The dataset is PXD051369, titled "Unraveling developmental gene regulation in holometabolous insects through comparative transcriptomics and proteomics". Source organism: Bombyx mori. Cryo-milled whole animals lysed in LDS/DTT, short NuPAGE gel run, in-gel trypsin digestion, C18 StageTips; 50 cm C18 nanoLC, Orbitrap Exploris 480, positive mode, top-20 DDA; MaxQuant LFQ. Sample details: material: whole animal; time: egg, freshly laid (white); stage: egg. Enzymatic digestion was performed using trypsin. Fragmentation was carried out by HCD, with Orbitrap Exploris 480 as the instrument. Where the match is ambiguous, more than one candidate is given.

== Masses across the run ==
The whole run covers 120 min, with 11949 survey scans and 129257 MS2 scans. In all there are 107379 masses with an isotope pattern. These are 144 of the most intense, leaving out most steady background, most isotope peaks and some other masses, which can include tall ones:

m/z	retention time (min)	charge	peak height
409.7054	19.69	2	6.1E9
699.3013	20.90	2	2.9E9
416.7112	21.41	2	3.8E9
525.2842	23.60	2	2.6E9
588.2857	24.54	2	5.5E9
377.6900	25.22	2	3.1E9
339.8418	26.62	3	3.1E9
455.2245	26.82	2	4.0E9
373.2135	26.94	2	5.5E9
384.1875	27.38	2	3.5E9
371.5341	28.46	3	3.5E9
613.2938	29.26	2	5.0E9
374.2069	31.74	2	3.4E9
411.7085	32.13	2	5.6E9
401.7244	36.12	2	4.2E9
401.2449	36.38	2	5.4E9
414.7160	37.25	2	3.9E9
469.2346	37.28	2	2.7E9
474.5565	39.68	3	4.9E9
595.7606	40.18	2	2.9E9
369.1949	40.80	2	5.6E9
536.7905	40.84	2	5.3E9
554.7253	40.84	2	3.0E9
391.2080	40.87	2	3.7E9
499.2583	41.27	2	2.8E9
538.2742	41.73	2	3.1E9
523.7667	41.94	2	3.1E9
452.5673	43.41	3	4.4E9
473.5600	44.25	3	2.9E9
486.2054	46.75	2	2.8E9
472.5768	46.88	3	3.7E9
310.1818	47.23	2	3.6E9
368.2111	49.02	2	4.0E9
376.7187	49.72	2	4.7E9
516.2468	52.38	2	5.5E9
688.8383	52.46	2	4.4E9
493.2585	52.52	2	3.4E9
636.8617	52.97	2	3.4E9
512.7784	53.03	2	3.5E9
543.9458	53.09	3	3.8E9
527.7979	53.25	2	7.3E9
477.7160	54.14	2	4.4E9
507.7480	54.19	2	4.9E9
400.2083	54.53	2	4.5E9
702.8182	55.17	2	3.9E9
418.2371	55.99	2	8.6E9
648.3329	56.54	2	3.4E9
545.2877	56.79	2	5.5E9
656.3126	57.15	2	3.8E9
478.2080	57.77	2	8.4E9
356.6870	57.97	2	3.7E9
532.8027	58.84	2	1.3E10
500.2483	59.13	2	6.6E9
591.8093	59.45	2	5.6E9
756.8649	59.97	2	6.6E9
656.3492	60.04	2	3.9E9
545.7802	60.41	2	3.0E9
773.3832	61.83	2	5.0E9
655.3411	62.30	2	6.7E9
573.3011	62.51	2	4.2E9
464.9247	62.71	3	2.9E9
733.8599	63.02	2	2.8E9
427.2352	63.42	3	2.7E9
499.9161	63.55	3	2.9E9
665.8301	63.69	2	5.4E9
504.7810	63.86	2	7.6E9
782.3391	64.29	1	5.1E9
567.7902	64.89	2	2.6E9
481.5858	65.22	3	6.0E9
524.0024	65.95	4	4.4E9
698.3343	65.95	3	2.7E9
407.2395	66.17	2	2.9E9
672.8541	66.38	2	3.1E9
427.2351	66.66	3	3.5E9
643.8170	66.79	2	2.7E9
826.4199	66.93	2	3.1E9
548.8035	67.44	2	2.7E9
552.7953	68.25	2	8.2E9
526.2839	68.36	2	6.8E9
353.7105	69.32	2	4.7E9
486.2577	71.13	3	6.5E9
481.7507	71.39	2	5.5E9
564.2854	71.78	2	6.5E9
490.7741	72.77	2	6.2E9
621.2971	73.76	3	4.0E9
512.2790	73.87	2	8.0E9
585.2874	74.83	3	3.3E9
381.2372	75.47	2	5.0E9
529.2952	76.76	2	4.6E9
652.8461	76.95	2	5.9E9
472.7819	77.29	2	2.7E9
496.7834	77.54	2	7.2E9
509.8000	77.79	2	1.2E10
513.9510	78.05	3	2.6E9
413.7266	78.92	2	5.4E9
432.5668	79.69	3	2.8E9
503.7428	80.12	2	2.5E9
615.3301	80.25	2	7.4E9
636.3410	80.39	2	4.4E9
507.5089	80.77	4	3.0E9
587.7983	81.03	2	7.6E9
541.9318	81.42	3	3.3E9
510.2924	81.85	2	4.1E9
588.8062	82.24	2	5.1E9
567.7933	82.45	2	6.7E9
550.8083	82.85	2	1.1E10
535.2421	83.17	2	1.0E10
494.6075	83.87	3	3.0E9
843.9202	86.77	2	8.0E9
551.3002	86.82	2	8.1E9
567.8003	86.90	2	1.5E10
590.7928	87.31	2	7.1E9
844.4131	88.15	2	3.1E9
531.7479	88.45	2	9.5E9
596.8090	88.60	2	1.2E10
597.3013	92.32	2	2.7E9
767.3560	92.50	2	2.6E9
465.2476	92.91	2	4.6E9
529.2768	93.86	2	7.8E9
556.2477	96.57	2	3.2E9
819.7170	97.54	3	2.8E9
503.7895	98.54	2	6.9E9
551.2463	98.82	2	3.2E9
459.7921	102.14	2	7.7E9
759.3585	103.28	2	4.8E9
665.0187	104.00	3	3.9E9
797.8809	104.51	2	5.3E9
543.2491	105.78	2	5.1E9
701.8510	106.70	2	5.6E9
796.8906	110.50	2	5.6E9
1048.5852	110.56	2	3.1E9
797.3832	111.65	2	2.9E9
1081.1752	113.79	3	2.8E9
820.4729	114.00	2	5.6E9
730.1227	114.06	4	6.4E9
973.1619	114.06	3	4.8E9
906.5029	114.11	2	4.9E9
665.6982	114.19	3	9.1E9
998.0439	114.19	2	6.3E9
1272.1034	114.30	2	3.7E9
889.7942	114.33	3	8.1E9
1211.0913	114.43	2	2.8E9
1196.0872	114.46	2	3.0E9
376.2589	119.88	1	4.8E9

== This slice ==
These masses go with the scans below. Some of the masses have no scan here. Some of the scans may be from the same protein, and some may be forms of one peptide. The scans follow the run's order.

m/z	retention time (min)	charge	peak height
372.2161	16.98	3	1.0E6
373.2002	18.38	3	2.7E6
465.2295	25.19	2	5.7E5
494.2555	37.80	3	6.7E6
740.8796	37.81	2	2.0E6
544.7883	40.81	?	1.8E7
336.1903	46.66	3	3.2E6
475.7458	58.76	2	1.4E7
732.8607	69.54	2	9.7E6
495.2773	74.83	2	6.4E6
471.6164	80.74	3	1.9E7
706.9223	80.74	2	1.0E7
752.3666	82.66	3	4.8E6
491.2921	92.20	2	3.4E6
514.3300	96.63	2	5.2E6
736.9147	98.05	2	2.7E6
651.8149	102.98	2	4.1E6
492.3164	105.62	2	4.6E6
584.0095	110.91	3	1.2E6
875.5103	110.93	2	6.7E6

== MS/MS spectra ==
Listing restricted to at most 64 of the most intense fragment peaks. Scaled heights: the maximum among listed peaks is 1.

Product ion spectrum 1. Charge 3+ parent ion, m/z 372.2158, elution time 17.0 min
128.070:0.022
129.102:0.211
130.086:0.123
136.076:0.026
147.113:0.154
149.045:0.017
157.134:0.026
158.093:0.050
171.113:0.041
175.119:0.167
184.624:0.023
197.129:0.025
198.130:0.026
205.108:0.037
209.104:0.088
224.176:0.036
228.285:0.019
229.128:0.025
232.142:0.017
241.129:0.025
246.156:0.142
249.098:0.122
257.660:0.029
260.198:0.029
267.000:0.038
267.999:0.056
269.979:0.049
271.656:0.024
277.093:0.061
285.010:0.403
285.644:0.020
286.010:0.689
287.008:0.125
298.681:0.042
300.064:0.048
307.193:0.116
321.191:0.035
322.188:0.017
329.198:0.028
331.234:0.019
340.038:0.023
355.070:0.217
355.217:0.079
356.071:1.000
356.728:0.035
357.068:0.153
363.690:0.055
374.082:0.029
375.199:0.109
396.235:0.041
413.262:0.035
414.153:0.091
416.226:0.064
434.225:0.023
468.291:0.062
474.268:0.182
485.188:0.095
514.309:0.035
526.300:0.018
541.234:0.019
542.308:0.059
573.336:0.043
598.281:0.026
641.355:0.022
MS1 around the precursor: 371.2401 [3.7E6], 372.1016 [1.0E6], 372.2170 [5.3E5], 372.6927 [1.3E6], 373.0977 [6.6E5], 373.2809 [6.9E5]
Assignment: RKQEVVEAR (confident, 99%)
Source protein: UBX domain-containing protein (101739090, A0A8R1WNE8)
Peak assignments: 175.119 [y1]; 246.156 [y2]; 375.199 [y3]; 474.268 [y4]; 573.336 [y5]; 413.262 [b3]; 542.308 [b4]; 271.656 [b4++]; 321.191 [b5++]; 158.093 [y1-NH3]; 229.128 [y2-NH3]; 396.235 [b3-NH3]; 198.130 [b3-H2O++]; 514.309 [a4]

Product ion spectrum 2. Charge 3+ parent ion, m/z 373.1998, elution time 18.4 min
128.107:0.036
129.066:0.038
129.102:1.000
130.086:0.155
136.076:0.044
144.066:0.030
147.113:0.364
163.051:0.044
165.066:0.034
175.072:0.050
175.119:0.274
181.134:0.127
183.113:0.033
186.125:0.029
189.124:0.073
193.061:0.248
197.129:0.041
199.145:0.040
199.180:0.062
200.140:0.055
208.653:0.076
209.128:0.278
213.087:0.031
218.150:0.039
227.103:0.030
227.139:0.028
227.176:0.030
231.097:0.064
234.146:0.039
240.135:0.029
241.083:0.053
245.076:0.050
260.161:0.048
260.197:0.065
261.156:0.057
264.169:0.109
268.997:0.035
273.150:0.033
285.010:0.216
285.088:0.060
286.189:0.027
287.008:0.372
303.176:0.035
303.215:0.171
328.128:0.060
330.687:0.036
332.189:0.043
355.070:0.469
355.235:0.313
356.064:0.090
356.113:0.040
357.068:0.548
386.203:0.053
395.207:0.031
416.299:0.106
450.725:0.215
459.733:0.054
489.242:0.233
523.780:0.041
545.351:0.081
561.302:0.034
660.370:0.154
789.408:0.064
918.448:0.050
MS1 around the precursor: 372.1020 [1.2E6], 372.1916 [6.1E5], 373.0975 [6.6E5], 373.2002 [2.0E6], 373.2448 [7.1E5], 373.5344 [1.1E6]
Assignment: AKEEDELKR (confident, 99%)
Source protein: Troponin T (692913, A0A8R2C620)
Peak assignments: 175.119 [y1]; 303.215 [y2]; 416.299 [y3]; 208.653 [y3++]; 545.351 [y4]; 660.370 [y5]; 330.687 [y5++]; 789.408 [y6]; 395.207 [y6++]; 918.448 [y7]; 459.733 [y7++]; 523.780 [y8++]; 200.140 [b2]; 286.189 [y2-NH3]; 264.169 [y4-H2O++]; 386.203 [y6-H2O++]; 450.725 [y7-H2O++]; 183.113 [b2-NH3]

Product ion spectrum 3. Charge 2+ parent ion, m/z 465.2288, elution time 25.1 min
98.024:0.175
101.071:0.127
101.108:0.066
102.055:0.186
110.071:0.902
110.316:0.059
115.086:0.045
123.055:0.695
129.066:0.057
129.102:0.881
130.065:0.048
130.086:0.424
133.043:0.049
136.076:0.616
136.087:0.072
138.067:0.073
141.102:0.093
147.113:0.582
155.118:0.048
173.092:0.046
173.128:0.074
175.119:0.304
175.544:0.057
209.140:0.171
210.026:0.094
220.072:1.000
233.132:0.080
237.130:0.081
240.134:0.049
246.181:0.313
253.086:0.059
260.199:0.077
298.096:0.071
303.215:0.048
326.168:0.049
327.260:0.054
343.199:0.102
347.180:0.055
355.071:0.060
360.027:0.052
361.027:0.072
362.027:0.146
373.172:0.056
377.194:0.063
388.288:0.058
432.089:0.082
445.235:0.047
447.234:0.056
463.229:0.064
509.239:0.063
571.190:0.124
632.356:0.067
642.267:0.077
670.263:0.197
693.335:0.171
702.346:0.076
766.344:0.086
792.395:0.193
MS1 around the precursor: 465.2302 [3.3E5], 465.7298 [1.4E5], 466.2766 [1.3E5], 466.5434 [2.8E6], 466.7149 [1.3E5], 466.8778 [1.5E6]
Assignment: HC[+57.0215]DTGVLK (confident, 99%)
Source protein: DNA primase large subunit (101743127, A0A8R1WPB8)
Peak assignments: 147.113 [y1]; 260.199 [y2]; 632.356 [y6]; 792.395 [y7]; 298.096 [b2]; 571.190 [b5]; 670.263 [b6]; 129.102 [y1-H2O]; 130.086 [y1-NH3]; 642.267 [a6]; 373.172 [internal-DTGV]; 101.108 [imm(K)]; 110.071 [imm(H)]; 133.043 [imm(C(cam))]

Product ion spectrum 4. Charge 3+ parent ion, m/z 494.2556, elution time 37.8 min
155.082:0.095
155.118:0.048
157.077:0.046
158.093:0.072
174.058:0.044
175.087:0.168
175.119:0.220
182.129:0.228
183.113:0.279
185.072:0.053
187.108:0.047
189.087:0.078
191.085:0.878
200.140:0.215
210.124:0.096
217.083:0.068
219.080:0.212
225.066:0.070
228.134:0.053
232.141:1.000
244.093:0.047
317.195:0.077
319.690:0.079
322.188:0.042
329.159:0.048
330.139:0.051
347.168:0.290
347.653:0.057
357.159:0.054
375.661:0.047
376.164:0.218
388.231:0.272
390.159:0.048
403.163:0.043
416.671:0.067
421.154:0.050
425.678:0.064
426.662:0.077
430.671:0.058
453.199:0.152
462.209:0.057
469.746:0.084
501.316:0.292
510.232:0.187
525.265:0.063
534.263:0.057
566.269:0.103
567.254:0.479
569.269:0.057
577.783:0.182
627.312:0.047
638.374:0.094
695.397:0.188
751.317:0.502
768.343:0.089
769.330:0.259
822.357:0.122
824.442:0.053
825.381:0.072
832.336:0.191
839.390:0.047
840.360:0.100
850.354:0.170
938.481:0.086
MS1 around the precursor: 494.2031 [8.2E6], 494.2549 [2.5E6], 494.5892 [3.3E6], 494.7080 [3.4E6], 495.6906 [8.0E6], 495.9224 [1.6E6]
Assignment: QVVSENEGHLAAAR (confident, 99%)
Source protein: UBX domain-containing protein (101739090, A0A8R1WNE8)
Peak assignments: 175.119 [y1]; 317.195 [y3]; 388.231 [y4]; 501.316 [y5]; 638.374 [y6]; 319.690 [y6++]; 695.397 [y7]; 824.442 [y8]; 938.481 [y9]; 469.746 [y9++]; 534.263 [y10++]; 577.783 [y11++]; 627.312 [y12++]; 228.134 [b2]; 158.093 [y1-NH3]; 569.269 [y11-NH3++]; 210.124 [b2-H2O]; 525.265 [b5-H2O]; 769.330 [b7-NH3]; 825.381 [b8-H2O]; 200.140 [a2]; 322.188 [internal-HLA]

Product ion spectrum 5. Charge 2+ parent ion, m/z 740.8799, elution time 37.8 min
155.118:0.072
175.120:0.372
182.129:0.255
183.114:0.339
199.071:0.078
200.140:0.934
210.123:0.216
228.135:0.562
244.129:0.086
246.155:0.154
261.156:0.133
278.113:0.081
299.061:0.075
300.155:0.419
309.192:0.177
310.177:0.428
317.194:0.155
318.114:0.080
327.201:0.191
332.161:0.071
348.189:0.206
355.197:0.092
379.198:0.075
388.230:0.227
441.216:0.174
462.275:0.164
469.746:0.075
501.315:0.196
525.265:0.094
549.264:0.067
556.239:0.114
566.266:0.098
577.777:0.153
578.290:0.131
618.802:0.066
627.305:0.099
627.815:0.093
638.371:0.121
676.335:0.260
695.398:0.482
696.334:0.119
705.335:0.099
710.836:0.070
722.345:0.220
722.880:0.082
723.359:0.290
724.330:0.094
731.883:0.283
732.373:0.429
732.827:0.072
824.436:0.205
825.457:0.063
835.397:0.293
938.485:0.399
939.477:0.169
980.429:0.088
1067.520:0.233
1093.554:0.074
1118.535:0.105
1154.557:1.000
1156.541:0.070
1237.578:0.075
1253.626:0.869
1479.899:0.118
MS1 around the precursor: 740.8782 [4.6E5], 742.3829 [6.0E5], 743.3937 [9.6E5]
The same neutral mass as scan 4, at another charge and at about the same time. Recurring here: scan 4's y5, y6, y7, y8, y9, y9++, y11++ and y12++.
Assignment: QVVSENEGHLAAAR (confident, 99%)
Source protein: UBX domain-containing protein (101739090, A0A8R1WNE8)
Peak assignments: 175.120 [y1]; 246.155 [y2]; 317.194 [y3]; 388.230 [y4]; 501.315 [y5]; 638.371 [y6]; 695.398 [y7]; 824.436 [y8]; 938.485 [y9]; 469.746 [y9++]; 1067.520 [y10]; 1154.557 [y11]; 577.777 [y11++]; 1253.626 [y12]; 627.305 [y12++]; 228.135 [b2]; 327.201 [b3]; 980.429 [b9]; 618.802 [y12-NH3++]; 210.123 [b2-H2O]; 309.192 [b3-H2O]; 310.177 [b3-NH3]; 525.265 [b5-H2O]; 200.140 [a2]; 731.883 [parent-H2O++]; 732.373 [parent-NH3++]

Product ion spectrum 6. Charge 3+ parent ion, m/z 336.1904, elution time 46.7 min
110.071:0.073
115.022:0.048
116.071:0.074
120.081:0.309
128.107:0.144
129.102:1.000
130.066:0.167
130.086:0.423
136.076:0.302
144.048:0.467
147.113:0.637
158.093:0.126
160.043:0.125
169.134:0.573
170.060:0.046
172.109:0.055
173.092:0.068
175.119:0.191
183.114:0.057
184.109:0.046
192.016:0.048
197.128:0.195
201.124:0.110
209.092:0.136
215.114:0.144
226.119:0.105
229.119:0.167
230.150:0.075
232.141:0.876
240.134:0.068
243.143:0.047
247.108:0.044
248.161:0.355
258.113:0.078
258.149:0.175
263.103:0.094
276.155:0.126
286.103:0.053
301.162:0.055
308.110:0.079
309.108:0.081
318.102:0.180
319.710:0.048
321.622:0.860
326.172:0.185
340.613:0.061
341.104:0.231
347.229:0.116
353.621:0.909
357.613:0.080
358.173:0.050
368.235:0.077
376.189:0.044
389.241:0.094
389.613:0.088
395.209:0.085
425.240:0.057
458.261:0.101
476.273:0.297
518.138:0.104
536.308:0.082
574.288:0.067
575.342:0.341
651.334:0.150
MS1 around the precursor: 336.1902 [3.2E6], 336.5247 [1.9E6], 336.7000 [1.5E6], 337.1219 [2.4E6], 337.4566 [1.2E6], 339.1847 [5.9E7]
Assignment: LNKDFLEK (fairly confident, 95%)
Source protein: Troponin T (692913, A0A8R2C620)
Peak assignments: 147.113 [y1]; 276.155 [y2]; 389.241 [y3]; 536.308 [y4]; 651.334 [y5]; 326.172 [y5++]; 129.102 [y1-H2O]; 130.086 [y1-NH3]; 258.149 [y2-H2O]; 130.066 [y2-NH3++]; 120.081 [imm(F)]

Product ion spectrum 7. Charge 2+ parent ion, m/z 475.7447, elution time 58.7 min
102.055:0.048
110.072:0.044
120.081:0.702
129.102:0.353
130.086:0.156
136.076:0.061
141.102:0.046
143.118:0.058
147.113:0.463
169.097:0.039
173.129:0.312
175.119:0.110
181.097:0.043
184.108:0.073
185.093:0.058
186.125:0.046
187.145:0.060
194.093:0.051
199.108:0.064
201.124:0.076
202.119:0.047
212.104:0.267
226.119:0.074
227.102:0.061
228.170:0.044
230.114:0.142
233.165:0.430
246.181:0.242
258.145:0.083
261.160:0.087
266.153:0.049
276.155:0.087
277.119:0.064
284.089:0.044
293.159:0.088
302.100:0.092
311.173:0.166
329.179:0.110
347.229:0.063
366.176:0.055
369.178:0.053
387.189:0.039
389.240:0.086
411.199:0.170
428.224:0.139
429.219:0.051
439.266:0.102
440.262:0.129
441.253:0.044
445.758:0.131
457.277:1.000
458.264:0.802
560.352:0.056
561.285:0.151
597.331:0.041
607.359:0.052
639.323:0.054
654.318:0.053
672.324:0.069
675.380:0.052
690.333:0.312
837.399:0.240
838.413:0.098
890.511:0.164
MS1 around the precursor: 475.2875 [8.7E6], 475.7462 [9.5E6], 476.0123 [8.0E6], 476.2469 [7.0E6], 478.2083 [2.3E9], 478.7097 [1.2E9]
Assignment: LFEGDLEK (confident, 99%)
Source protein: Troponin T (692913, A0A8R2C620)
Peak assignments: 147.113 [y1]; 276.155 [y2]; 389.240 [y3]; 561.285 [y5]; 690.333 [y6]; 837.399 [y7]; 261.160 [b2]; 129.102 [y1-H2O]; 130.086 [y1-NH3]; 258.145 [y2-H2O]; 672.324 [y6-H2O]; 429.219 [b4-H2O]; 233.165 [a2]; 284.089 [internal-EGD-H2O]; 302.100 [internal-EGD]; 102.055 [imm(E)]; 120.081 [imm(F)]

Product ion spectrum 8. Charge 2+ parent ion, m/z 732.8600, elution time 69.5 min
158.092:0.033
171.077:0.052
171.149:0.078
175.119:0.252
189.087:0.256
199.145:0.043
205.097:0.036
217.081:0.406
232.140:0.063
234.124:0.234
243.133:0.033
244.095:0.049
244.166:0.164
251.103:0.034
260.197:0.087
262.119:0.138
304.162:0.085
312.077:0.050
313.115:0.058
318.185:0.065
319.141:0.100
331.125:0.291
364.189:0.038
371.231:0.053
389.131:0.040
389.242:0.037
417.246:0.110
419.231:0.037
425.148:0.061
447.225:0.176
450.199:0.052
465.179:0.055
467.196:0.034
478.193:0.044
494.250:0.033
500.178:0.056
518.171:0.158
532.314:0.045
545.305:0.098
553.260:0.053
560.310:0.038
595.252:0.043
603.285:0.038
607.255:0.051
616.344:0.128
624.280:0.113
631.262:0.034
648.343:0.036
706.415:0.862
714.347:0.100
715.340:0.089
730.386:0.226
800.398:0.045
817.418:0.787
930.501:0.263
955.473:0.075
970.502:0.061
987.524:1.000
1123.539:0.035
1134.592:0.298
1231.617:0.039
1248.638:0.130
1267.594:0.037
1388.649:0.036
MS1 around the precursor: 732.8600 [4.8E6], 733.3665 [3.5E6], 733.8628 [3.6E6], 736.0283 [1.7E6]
Assignment: SENFGLSNAQLER (confident, 99%)
Source protein: Troponin T (692913, A0A8R2C620)
Peak assignments: 175.119 [y1]; 304.162 [y2]; 417.246 [y3]; 545.305 [y4]; 616.344 [y5]; 730.386 [y6]; 817.418 [y7]; 930.501 [y8]; 987.524 [y9]; 1134.592 [y10]; 1248.638 [y11]; 217.081 [b2]; 331.125 [b3]; 478.193 [b4]; 158.092 [y1-NH3]; 800.398 [y7-NH3]; 970.502 [y9-NH3]; 1231.617 [y11-NH3]; 313.115 [b3-H2O]; 189.087 [a2]; 450.199 [a4]; 205.097 [internal-FG]; 234.124 [internal-NF-CO]; 243.133 [internal-LE]; 244.095 [internal-EN]; 262.119 [internal-NF]; 318.185 [internal-FGL]; 319.141 [internal-NFG]

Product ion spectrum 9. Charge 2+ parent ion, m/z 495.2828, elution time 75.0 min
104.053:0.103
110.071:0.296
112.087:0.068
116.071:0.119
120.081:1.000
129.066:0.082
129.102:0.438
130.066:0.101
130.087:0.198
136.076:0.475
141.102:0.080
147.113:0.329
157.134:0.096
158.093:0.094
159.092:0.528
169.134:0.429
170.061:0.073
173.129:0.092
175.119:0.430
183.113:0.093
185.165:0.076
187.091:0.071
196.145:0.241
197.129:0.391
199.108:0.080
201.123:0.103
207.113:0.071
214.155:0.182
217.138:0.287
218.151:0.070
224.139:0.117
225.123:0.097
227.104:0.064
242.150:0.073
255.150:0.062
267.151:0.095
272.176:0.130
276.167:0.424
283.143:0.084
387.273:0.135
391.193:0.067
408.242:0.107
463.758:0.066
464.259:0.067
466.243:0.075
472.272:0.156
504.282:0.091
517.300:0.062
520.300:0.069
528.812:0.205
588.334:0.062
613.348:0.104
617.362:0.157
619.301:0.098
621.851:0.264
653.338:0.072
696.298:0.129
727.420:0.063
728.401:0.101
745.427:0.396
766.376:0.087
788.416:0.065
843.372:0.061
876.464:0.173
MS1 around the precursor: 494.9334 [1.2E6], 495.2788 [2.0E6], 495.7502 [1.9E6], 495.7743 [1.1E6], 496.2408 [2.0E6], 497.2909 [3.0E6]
Assignment: IMQKISNR (leaning, 80%)
Source protein: Fucosyltransferase (A0A8R1WP42), if the peptide is right
Peak assignments: 175.119 [y1]; 617.362 [y5]; 745.427 [y6]; 876.464 [y7]; 158.093 [y1-NH3]; 727.420 [y6-H2O]; 728.401 [y6-NH3]; 217.138 [a2]; 104.053 [imm(M)]; 112.087 [imm(R-NH3)]

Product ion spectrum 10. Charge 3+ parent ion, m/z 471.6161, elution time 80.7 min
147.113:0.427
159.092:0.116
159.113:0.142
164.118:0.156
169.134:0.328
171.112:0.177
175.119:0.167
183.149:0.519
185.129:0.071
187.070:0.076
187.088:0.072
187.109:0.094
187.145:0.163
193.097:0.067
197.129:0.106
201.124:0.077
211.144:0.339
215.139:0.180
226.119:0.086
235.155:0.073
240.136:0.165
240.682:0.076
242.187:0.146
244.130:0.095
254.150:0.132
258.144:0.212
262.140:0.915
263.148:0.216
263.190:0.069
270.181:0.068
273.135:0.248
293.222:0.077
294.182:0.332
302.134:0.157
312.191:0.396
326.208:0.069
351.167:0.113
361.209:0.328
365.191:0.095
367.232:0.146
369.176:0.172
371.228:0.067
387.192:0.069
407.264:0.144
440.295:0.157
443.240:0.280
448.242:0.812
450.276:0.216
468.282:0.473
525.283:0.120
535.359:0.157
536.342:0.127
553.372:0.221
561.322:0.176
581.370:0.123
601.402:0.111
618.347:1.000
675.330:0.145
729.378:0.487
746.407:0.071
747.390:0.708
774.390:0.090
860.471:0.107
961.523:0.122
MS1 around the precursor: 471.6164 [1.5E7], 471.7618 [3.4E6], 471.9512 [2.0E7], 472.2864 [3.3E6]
Assignment: IKPLTIEGLSVDK (confident, 99%)
Source protein: Troponin T (692913, A0A8R2C620)
Peak assignments: 147.113 [y1]; 262.140 [y2]; 361.209 [y3]; 448.242 [y4]; 561.322 [y5]; 618.347 [y6]; 747.390 [y7]; 860.471 [y8]; 961.523 [y9]; 242.187 [b2]; 553.372 [b5]; 244.130 [y2-H2O]; 729.378 [y7-H2O]; 365.191 [y7-H2O++]; 535.359 [b5-H2O]; 536.342 [b5-NH3]; 159.113 [internal-SV-CO]; 171.112 [internal-GL]; 183.149 [internal-PL-CO]; 187.070 [internal-EG]; 187.109 [internal-SV]; 187.145 [internal-LT-CO]; 197.129 [internal-LT-H2O]; 201.124 [internal-LS]; 211.144 [internal-PL]; 215.139 [internal-LT]; 240.136 [internal-GLS-H2O]; 258.144 [internal-GLS]; 294.182 [internal-PLT-H2O]; 302.134 [internal-SVD]; 312.191 [internal-PLT]

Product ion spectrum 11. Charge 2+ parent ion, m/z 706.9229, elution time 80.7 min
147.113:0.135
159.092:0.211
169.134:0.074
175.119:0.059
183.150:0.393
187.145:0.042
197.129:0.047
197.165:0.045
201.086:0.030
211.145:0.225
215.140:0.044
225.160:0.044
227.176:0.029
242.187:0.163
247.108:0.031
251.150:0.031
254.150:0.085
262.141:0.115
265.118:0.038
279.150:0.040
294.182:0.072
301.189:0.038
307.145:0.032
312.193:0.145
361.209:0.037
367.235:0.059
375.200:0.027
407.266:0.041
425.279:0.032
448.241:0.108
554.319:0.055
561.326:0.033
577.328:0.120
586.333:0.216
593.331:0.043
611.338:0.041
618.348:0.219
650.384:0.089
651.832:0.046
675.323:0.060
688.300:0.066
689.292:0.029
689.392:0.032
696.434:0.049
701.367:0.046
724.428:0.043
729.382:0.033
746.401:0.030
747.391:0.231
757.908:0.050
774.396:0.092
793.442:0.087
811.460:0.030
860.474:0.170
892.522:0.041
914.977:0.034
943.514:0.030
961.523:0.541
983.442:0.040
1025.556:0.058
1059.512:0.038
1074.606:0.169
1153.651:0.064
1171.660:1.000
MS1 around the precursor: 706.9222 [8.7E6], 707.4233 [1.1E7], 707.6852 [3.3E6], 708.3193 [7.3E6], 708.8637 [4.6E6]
The same neutral mass as scan 10, in a different charge state and at about the same time. Shared peaks include scan 10's y2, y3, y4, y5, y6, y7, y8 and y9.
Assignment: IKPLTIEGLSVDK (confident, 99%)
Source protein: Troponin T (692913, A0A8R2C620)
Peak assignments: 147.113 [y1]; 262.141 [y2]; 361.209 [y3]; 448.241 [y4]; 561.326 [y5]; 618.348 [y6]; 747.391 [y7]; 860.474 [y8]; 961.523 [y9]; 1074.606 [y10]; 1171.660 [y11]; 586.333 [y11++]; 650.384 [y12++]; 242.187 [b2]; 729.382 [y7-H2O]; 943.514 [y9-H2O]; 1153.651 [y11-H2O]; 577.328 [y11-H2O++]; 225.160 [b2-NH3]; 183.150 [internal-PL-CO]; 187.145 [internal-LT-CO]; 197.129 [internal-LT-H2O]; 211.145 [internal-PL]; 215.140 [internal-LT]; 294.182 [internal-PLT-H2O]; 312.193 [internal-PLT]; 425.279 [internal-PLTI]; 554.319 [internal-PLTIE]; 611.338 [internal-PLTIEG]

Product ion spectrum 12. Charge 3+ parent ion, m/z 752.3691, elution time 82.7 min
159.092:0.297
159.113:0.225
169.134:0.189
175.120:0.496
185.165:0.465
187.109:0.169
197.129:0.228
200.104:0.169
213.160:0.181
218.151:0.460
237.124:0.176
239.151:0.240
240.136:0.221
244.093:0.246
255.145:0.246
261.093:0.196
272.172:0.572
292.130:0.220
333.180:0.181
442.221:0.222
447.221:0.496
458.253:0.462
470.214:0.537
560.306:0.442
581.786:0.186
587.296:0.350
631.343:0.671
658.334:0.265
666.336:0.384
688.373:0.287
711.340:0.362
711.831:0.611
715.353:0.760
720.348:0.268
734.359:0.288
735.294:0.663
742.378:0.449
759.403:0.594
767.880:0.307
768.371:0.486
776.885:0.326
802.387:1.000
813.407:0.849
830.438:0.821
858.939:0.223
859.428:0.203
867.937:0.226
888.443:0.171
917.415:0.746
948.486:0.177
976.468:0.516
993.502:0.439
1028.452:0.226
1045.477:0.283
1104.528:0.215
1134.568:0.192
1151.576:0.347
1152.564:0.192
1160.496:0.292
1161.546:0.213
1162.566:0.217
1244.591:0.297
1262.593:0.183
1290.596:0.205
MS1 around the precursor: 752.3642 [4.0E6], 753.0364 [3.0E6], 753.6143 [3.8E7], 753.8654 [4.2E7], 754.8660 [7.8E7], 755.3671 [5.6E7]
Assignment: FNAHPVFYQGTYAQALNDAK (confident, 99%)
Source protein: UBX domain-containing protein (101739090, A0A8R1WNE8)
Peak assignments: 218.151 [y2]; 333.180 [y3]; 447.221 [y4]; 560.306 [y5]; 631.343 [y6]; 759.403 [y7]; 830.438 [y8]; 993.502 [y9]; 1151.576 [y11]; 470.214 [b4]; 666.336 [b6]; 813.407 [b7]; 976.468 [b8]; 1104.528 [b9]; 1161.546 [b10]; 1262.593 [b11]; 742.378 [y7-NH3]; 1244.591 [b11-H2O]; 442.221 [a4]

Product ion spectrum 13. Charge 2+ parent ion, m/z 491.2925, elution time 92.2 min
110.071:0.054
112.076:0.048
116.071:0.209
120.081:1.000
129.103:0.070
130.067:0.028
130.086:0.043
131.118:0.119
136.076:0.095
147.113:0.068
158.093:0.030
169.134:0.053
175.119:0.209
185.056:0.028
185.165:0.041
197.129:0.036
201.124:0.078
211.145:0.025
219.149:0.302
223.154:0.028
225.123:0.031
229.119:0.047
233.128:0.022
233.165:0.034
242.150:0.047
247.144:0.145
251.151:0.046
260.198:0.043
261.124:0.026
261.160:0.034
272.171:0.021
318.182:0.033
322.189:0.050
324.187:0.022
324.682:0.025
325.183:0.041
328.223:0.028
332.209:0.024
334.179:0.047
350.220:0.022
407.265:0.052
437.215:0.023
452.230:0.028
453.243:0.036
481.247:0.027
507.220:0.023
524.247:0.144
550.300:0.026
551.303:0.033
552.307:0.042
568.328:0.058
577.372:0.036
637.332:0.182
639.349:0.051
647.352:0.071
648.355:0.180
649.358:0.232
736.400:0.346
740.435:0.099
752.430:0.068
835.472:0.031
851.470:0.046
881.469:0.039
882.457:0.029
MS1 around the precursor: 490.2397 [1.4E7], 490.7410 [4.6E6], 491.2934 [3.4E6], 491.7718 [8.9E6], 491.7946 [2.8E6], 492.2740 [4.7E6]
Assignment: LQYGLFLK (leaning, 75%)
Source protein: DNA primase large subunit (101743127, A0A8R1WPB8), if the peptide is right
Peak assignments: 147.113 [y1]; 260.198 [y2]; 407.265 [y3]; 577.372 [y5]; 740.435 [y6]; 242.150 [b2]; 835.472 [b7]; 129.103 [y1-H2O]; 130.086 [y1-NH3]; 851.470 [y7-NH3]; 225.123 [b2-NH3]; 318.182 [internal-GLF]; 334.179 [internal-YGL]; 481.247 [internal-YGLF]; 120.081 [imm(F)]; 136.076 [imm(Y)]

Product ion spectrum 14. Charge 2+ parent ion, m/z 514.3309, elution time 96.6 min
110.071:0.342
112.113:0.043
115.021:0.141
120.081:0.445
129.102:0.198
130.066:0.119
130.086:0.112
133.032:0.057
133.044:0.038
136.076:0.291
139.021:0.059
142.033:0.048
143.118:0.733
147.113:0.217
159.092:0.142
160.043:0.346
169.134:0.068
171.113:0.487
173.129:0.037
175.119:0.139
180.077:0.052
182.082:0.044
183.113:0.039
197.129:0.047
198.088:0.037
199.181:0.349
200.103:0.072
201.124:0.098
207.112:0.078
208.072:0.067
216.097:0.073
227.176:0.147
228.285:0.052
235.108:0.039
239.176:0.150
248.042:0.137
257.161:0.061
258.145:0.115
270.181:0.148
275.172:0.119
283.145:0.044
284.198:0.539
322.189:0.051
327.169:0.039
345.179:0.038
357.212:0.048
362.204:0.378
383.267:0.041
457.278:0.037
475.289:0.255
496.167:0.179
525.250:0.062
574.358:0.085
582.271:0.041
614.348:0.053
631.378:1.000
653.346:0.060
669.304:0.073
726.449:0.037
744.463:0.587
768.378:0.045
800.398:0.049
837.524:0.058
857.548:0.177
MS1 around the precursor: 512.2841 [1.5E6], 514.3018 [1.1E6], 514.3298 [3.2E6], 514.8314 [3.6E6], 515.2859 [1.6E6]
Assignment: GLLLGVLSQK (confident, 99%)
Source protein: Mannose-P-dolichol utilization defect 1 protein homolog (692905, Q2F5W2)
Peak assignments: 147.113 [y1]; 275.172 [y2]; 362.204 [y3]; 475.289 [y4]; 574.358 [y5]; 631.378 [y6]; 744.463 [y7]; 857.548 [y8]; 171.113 [b2]; 284.198 [b3]; 129.102 [y1-H2O]; 130.086 [y1-NH3]; 257.161 [y2-H2O]; 258.145 [y2-NH3]; 345.179 [y3-NH3]; 457.278 [y4-H2O]; 614.348 [y6-NH3]; 726.449 [y7-H2O]; 143.118 [a2]; 173.129 [internal-LS-CO]; 183.113 [internal-LS-H2O]; 198.088 [internal-SQ-H2O]; 199.181 [internal-LL-CO]; 201.124 [internal-LS]; 216.097 [internal-SQ]; 227.176 [internal-LL]; 270.181 [internal-LGV]; 357.212 [internal-GVLS]; 383.267 [internal-LLGV]

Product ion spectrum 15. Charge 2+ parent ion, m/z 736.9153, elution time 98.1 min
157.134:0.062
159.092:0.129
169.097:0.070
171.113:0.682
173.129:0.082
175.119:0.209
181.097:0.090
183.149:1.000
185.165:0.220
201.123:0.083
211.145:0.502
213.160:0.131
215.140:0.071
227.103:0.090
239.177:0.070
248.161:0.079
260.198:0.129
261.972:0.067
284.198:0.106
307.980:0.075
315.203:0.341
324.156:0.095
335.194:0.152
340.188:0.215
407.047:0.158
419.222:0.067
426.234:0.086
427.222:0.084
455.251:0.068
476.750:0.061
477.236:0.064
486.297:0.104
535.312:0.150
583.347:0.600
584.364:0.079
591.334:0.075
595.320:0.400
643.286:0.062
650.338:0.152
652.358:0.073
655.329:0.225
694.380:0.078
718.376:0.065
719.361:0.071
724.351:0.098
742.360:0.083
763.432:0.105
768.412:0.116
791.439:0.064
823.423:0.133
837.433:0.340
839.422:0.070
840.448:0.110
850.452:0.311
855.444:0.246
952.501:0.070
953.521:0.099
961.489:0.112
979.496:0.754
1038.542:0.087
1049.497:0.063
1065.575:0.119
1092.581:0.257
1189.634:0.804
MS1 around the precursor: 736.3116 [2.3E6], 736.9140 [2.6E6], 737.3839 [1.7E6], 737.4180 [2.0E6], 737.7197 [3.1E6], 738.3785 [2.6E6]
Assignment: AVIPIESLDSISTK (confident, 99%)
Source protein: DNA primase large subunit (101743127, A0A8R1WPB8)
Peak assignments: 248.161 [y2]; 335.194 [y3]; 535.312 [y5]; 650.338 [y6]; 850.452 [y8]; 979.496 [y9]; 1092.581 [y10]; 1189.634 [y11]; 595.320 [y11++]; 171.113 [b2]; 284.198 [b3]; 961.489 [y9-H2O]; 340.188 [internal-PIE]; 427.222 [internal-PIES]; 655.329 [internal-PIESLD]

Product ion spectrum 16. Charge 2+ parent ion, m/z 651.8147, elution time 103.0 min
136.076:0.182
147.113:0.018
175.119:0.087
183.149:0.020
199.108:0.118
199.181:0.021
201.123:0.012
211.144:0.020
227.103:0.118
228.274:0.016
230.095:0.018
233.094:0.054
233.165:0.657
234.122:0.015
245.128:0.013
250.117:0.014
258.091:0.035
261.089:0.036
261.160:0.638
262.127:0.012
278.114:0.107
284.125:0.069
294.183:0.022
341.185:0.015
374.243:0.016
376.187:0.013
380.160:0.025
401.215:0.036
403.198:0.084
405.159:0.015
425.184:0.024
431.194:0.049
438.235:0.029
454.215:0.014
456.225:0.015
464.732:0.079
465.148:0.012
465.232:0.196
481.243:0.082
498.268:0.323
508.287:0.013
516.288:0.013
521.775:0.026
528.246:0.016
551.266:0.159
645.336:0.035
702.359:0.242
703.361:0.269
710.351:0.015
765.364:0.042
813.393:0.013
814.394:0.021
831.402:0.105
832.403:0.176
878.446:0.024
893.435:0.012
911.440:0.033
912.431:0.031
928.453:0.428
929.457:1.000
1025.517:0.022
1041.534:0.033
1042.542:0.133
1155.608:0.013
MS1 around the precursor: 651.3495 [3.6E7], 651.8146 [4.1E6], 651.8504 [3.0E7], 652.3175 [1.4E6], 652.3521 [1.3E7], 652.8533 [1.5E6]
Assignment: YNFLDVPC[+57.0215]FK (confident, 99%)
Source protein: Mannose-P-dolichol utilization defect 1 protein homolog (692905, Q2F5W2)
Peak assignments: 147.113 [y1]; 294.183 [y2]; 454.215 [y3]; 551.266 [y4]; 765.364 [y6]; 878.446 [y7]; 1025.517 [y8]; 278.114 [b2]; 425.184 [b3]; 261.089 [b2-NH3]; 831.402 [b7-H2O]; 250.117 [a2]; 136.076 [imm(Y)]

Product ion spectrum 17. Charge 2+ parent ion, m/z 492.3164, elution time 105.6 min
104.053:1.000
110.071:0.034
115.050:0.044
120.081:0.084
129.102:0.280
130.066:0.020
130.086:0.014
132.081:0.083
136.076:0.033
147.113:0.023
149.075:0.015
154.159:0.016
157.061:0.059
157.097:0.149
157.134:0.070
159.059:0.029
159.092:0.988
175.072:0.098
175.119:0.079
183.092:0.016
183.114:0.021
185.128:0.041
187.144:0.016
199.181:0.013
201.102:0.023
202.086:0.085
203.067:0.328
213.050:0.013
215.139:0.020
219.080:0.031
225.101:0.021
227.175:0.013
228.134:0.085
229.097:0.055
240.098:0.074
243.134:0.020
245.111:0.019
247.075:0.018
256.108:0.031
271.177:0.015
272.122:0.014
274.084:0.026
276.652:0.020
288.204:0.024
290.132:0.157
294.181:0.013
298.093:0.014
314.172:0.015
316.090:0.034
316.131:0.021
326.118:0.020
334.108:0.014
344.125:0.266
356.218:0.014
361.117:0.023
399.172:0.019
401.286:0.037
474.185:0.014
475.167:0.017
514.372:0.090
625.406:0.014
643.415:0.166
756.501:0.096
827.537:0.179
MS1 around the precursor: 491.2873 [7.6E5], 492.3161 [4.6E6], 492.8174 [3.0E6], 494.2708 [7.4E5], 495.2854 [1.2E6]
Assignment: GVALELLLR (confident, 99%)
Source protein: Meiosis regulator and mRNA stability factor 1 (A0A8R2C5W3)
Peak assignments: 175.119 [y1]; 288.204 [y2]; 401.286 [y3]; 514.372 [y4]; 643.415 [y5]; 756.501 [y6]; 827.537 [y7]; 157.097 [b2]; 228.134 [b3]; 271.177 [y2-NH3]; 625.406 [y5-H2O]; 129.102 [a2]; 314.172 [internal-ALE]; 356.218 [internal-LEL]

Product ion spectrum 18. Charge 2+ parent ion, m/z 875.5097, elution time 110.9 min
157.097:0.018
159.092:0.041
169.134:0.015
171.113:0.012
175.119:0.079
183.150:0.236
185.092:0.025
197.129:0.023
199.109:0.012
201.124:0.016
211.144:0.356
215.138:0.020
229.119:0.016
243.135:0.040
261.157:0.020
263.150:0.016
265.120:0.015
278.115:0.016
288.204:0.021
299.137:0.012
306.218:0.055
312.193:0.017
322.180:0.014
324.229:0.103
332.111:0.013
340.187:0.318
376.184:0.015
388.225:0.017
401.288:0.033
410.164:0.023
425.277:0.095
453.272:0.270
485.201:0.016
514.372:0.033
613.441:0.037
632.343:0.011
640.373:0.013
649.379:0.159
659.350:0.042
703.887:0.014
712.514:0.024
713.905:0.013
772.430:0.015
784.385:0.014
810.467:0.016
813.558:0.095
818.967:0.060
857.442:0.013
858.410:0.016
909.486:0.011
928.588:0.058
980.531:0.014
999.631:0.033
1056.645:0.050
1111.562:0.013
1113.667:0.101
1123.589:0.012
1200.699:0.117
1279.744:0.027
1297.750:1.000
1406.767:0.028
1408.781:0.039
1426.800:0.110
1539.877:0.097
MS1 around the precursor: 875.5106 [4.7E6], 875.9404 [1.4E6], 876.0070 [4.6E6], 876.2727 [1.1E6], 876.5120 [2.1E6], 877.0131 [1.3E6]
Assignment: LPLEPSGGADTVVLLIR (confident, 99%)
Source protein: UBX domain-containing protein (101739090, A0A8R1WNE8)
Peak assignments: 175.119 [y1]; 288.204 [y2]; 401.288 [y3]; 514.372 [y4]; 613.441 [y5]; 712.514 [y6]; 813.558 [y7]; 928.588 [y8]; 999.631 [y9]; 1056.645 [y10]; 1113.667 [y11]; 1200.699 [y12]; 1297.750 [y13]; 649.379 [y13++]; 1426.800 [y14]; 713.905 [y14++]; 1539.877 [y15]; 818.967 [y16++]; 211.144 [b2]; 324.229 [b3]; 453.272 [b4]; 1279.744 [y13-H2O]; 640.373 [y13-H2O++]; 1408.781 [y14-H2O]; 306.218 [b3-H2O]; 183.150 [a2]; 425.277 [a4]; 157.097 [internal-PS-CO]; 185.092 [internal-PS]; 201.124 [internal-TV]; 215.138 [internal-LE-CO]; 243.135 [internal-LE]; 299.137 [internal-PSGG]; 340.187 [internal-PLE]; 485.201 [internal-PSGGAD]

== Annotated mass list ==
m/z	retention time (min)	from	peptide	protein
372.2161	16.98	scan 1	RKQEVVEAR	UBX domain-containing protein (A0A8R1WNE8)
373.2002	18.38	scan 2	AKEEDELKR	Troponin T (A0A8R2C620)
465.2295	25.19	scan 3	HC[+57.0215]DTGVLK	DNA primase large subunit (A0A8R1WPB8)
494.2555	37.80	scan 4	QVVSENEGHLAAAR	UBX domain-containing protein (A0A8R1WNE8)
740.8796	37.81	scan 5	QVVSENEGHLAAAR	UBX domain-containing protein (A0A8R1WNE8)
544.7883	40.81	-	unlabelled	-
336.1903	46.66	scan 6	LNKDFLEK	Troponin T (A0A8R2C620)
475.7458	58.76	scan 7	LFEGDLEK	Troponin T (A0A8R2C620)
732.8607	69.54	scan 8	SENFGLSNAQLER	Troponin T (A0A8R2C620)
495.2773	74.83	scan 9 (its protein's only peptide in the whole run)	IMQKISNR (uncertain)	Fucosyltransferase (A0A8R1WP42), if the peptide is right (rests on one peptide)
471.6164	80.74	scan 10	IKPLTIEGLSVDK	Troponin T (A0A8R2C620)
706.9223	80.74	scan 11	IKPLTIEGLSVDK	Troponin T (A0A8R2C620)
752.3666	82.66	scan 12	FNAHPVFYQGTYAQALNDAK	UBX domain-containing protein (A0A8R1WNE8)
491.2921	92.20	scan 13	LQYGLFLK (uncertain)	DNA primase large subunit (A0A8R1WPB8), if the peptide is right
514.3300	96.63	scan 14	GLLLGVLSQK	Mannose-P-dolichol utilization defect 1 protein homolog (Q2F5W2)
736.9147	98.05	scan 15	AVIPIESLDSISTK	DNA primase large subunit (A0A8R1WPB8)
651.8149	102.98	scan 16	YNFLDVPC[+57.0215]FK	Mannose-P-dolichol utilization defect 1 protein homolog (Q2F5W2)
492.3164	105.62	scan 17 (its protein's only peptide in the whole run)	GVALELLLR	Meiosis regulator and mRNA stability factor 1 (A0A8R2C5W3) (rests on one peptide)
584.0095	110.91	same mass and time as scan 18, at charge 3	LPLEPSGGADTVVLLIR	UBX domain-containing protein (A0A8R1WNE8)
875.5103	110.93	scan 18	LPLEPSGGADTVVLLIR	UBX domain-containing protein (A0A8R1WNE8)

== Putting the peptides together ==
- Scans 1, 4, 5, 12 and 18: 4 peptides of UBX domain-containing protein (101739090, A0A8R1WNE8). These scans cover residues 148-167, 264-277, 335-343 and 350-366 of its 436 residues.
- Scans 2, 6, 7, 8, 10 and 11: 5 peptides of Troponin T (692913, A0A8R2C620). These scans cover residues 68-76, 155-167, 186-198 and 285-300 of its 389 residues.
- Scans 3 and 15: 2 peptides of DNA primase large subunit (101743127, A0A8R1WPB8). These scans cover residues 275-288 and 392-399 of its 490 residues. Scan 13 may belong here too.
- Scans 14 and 16: 2 peptides of Mannose-P-dolichol utilization defect 1 protein homolog (692905, Q2F5W2). These scans cover residues 7-16 and 25-34 of its 247 residues.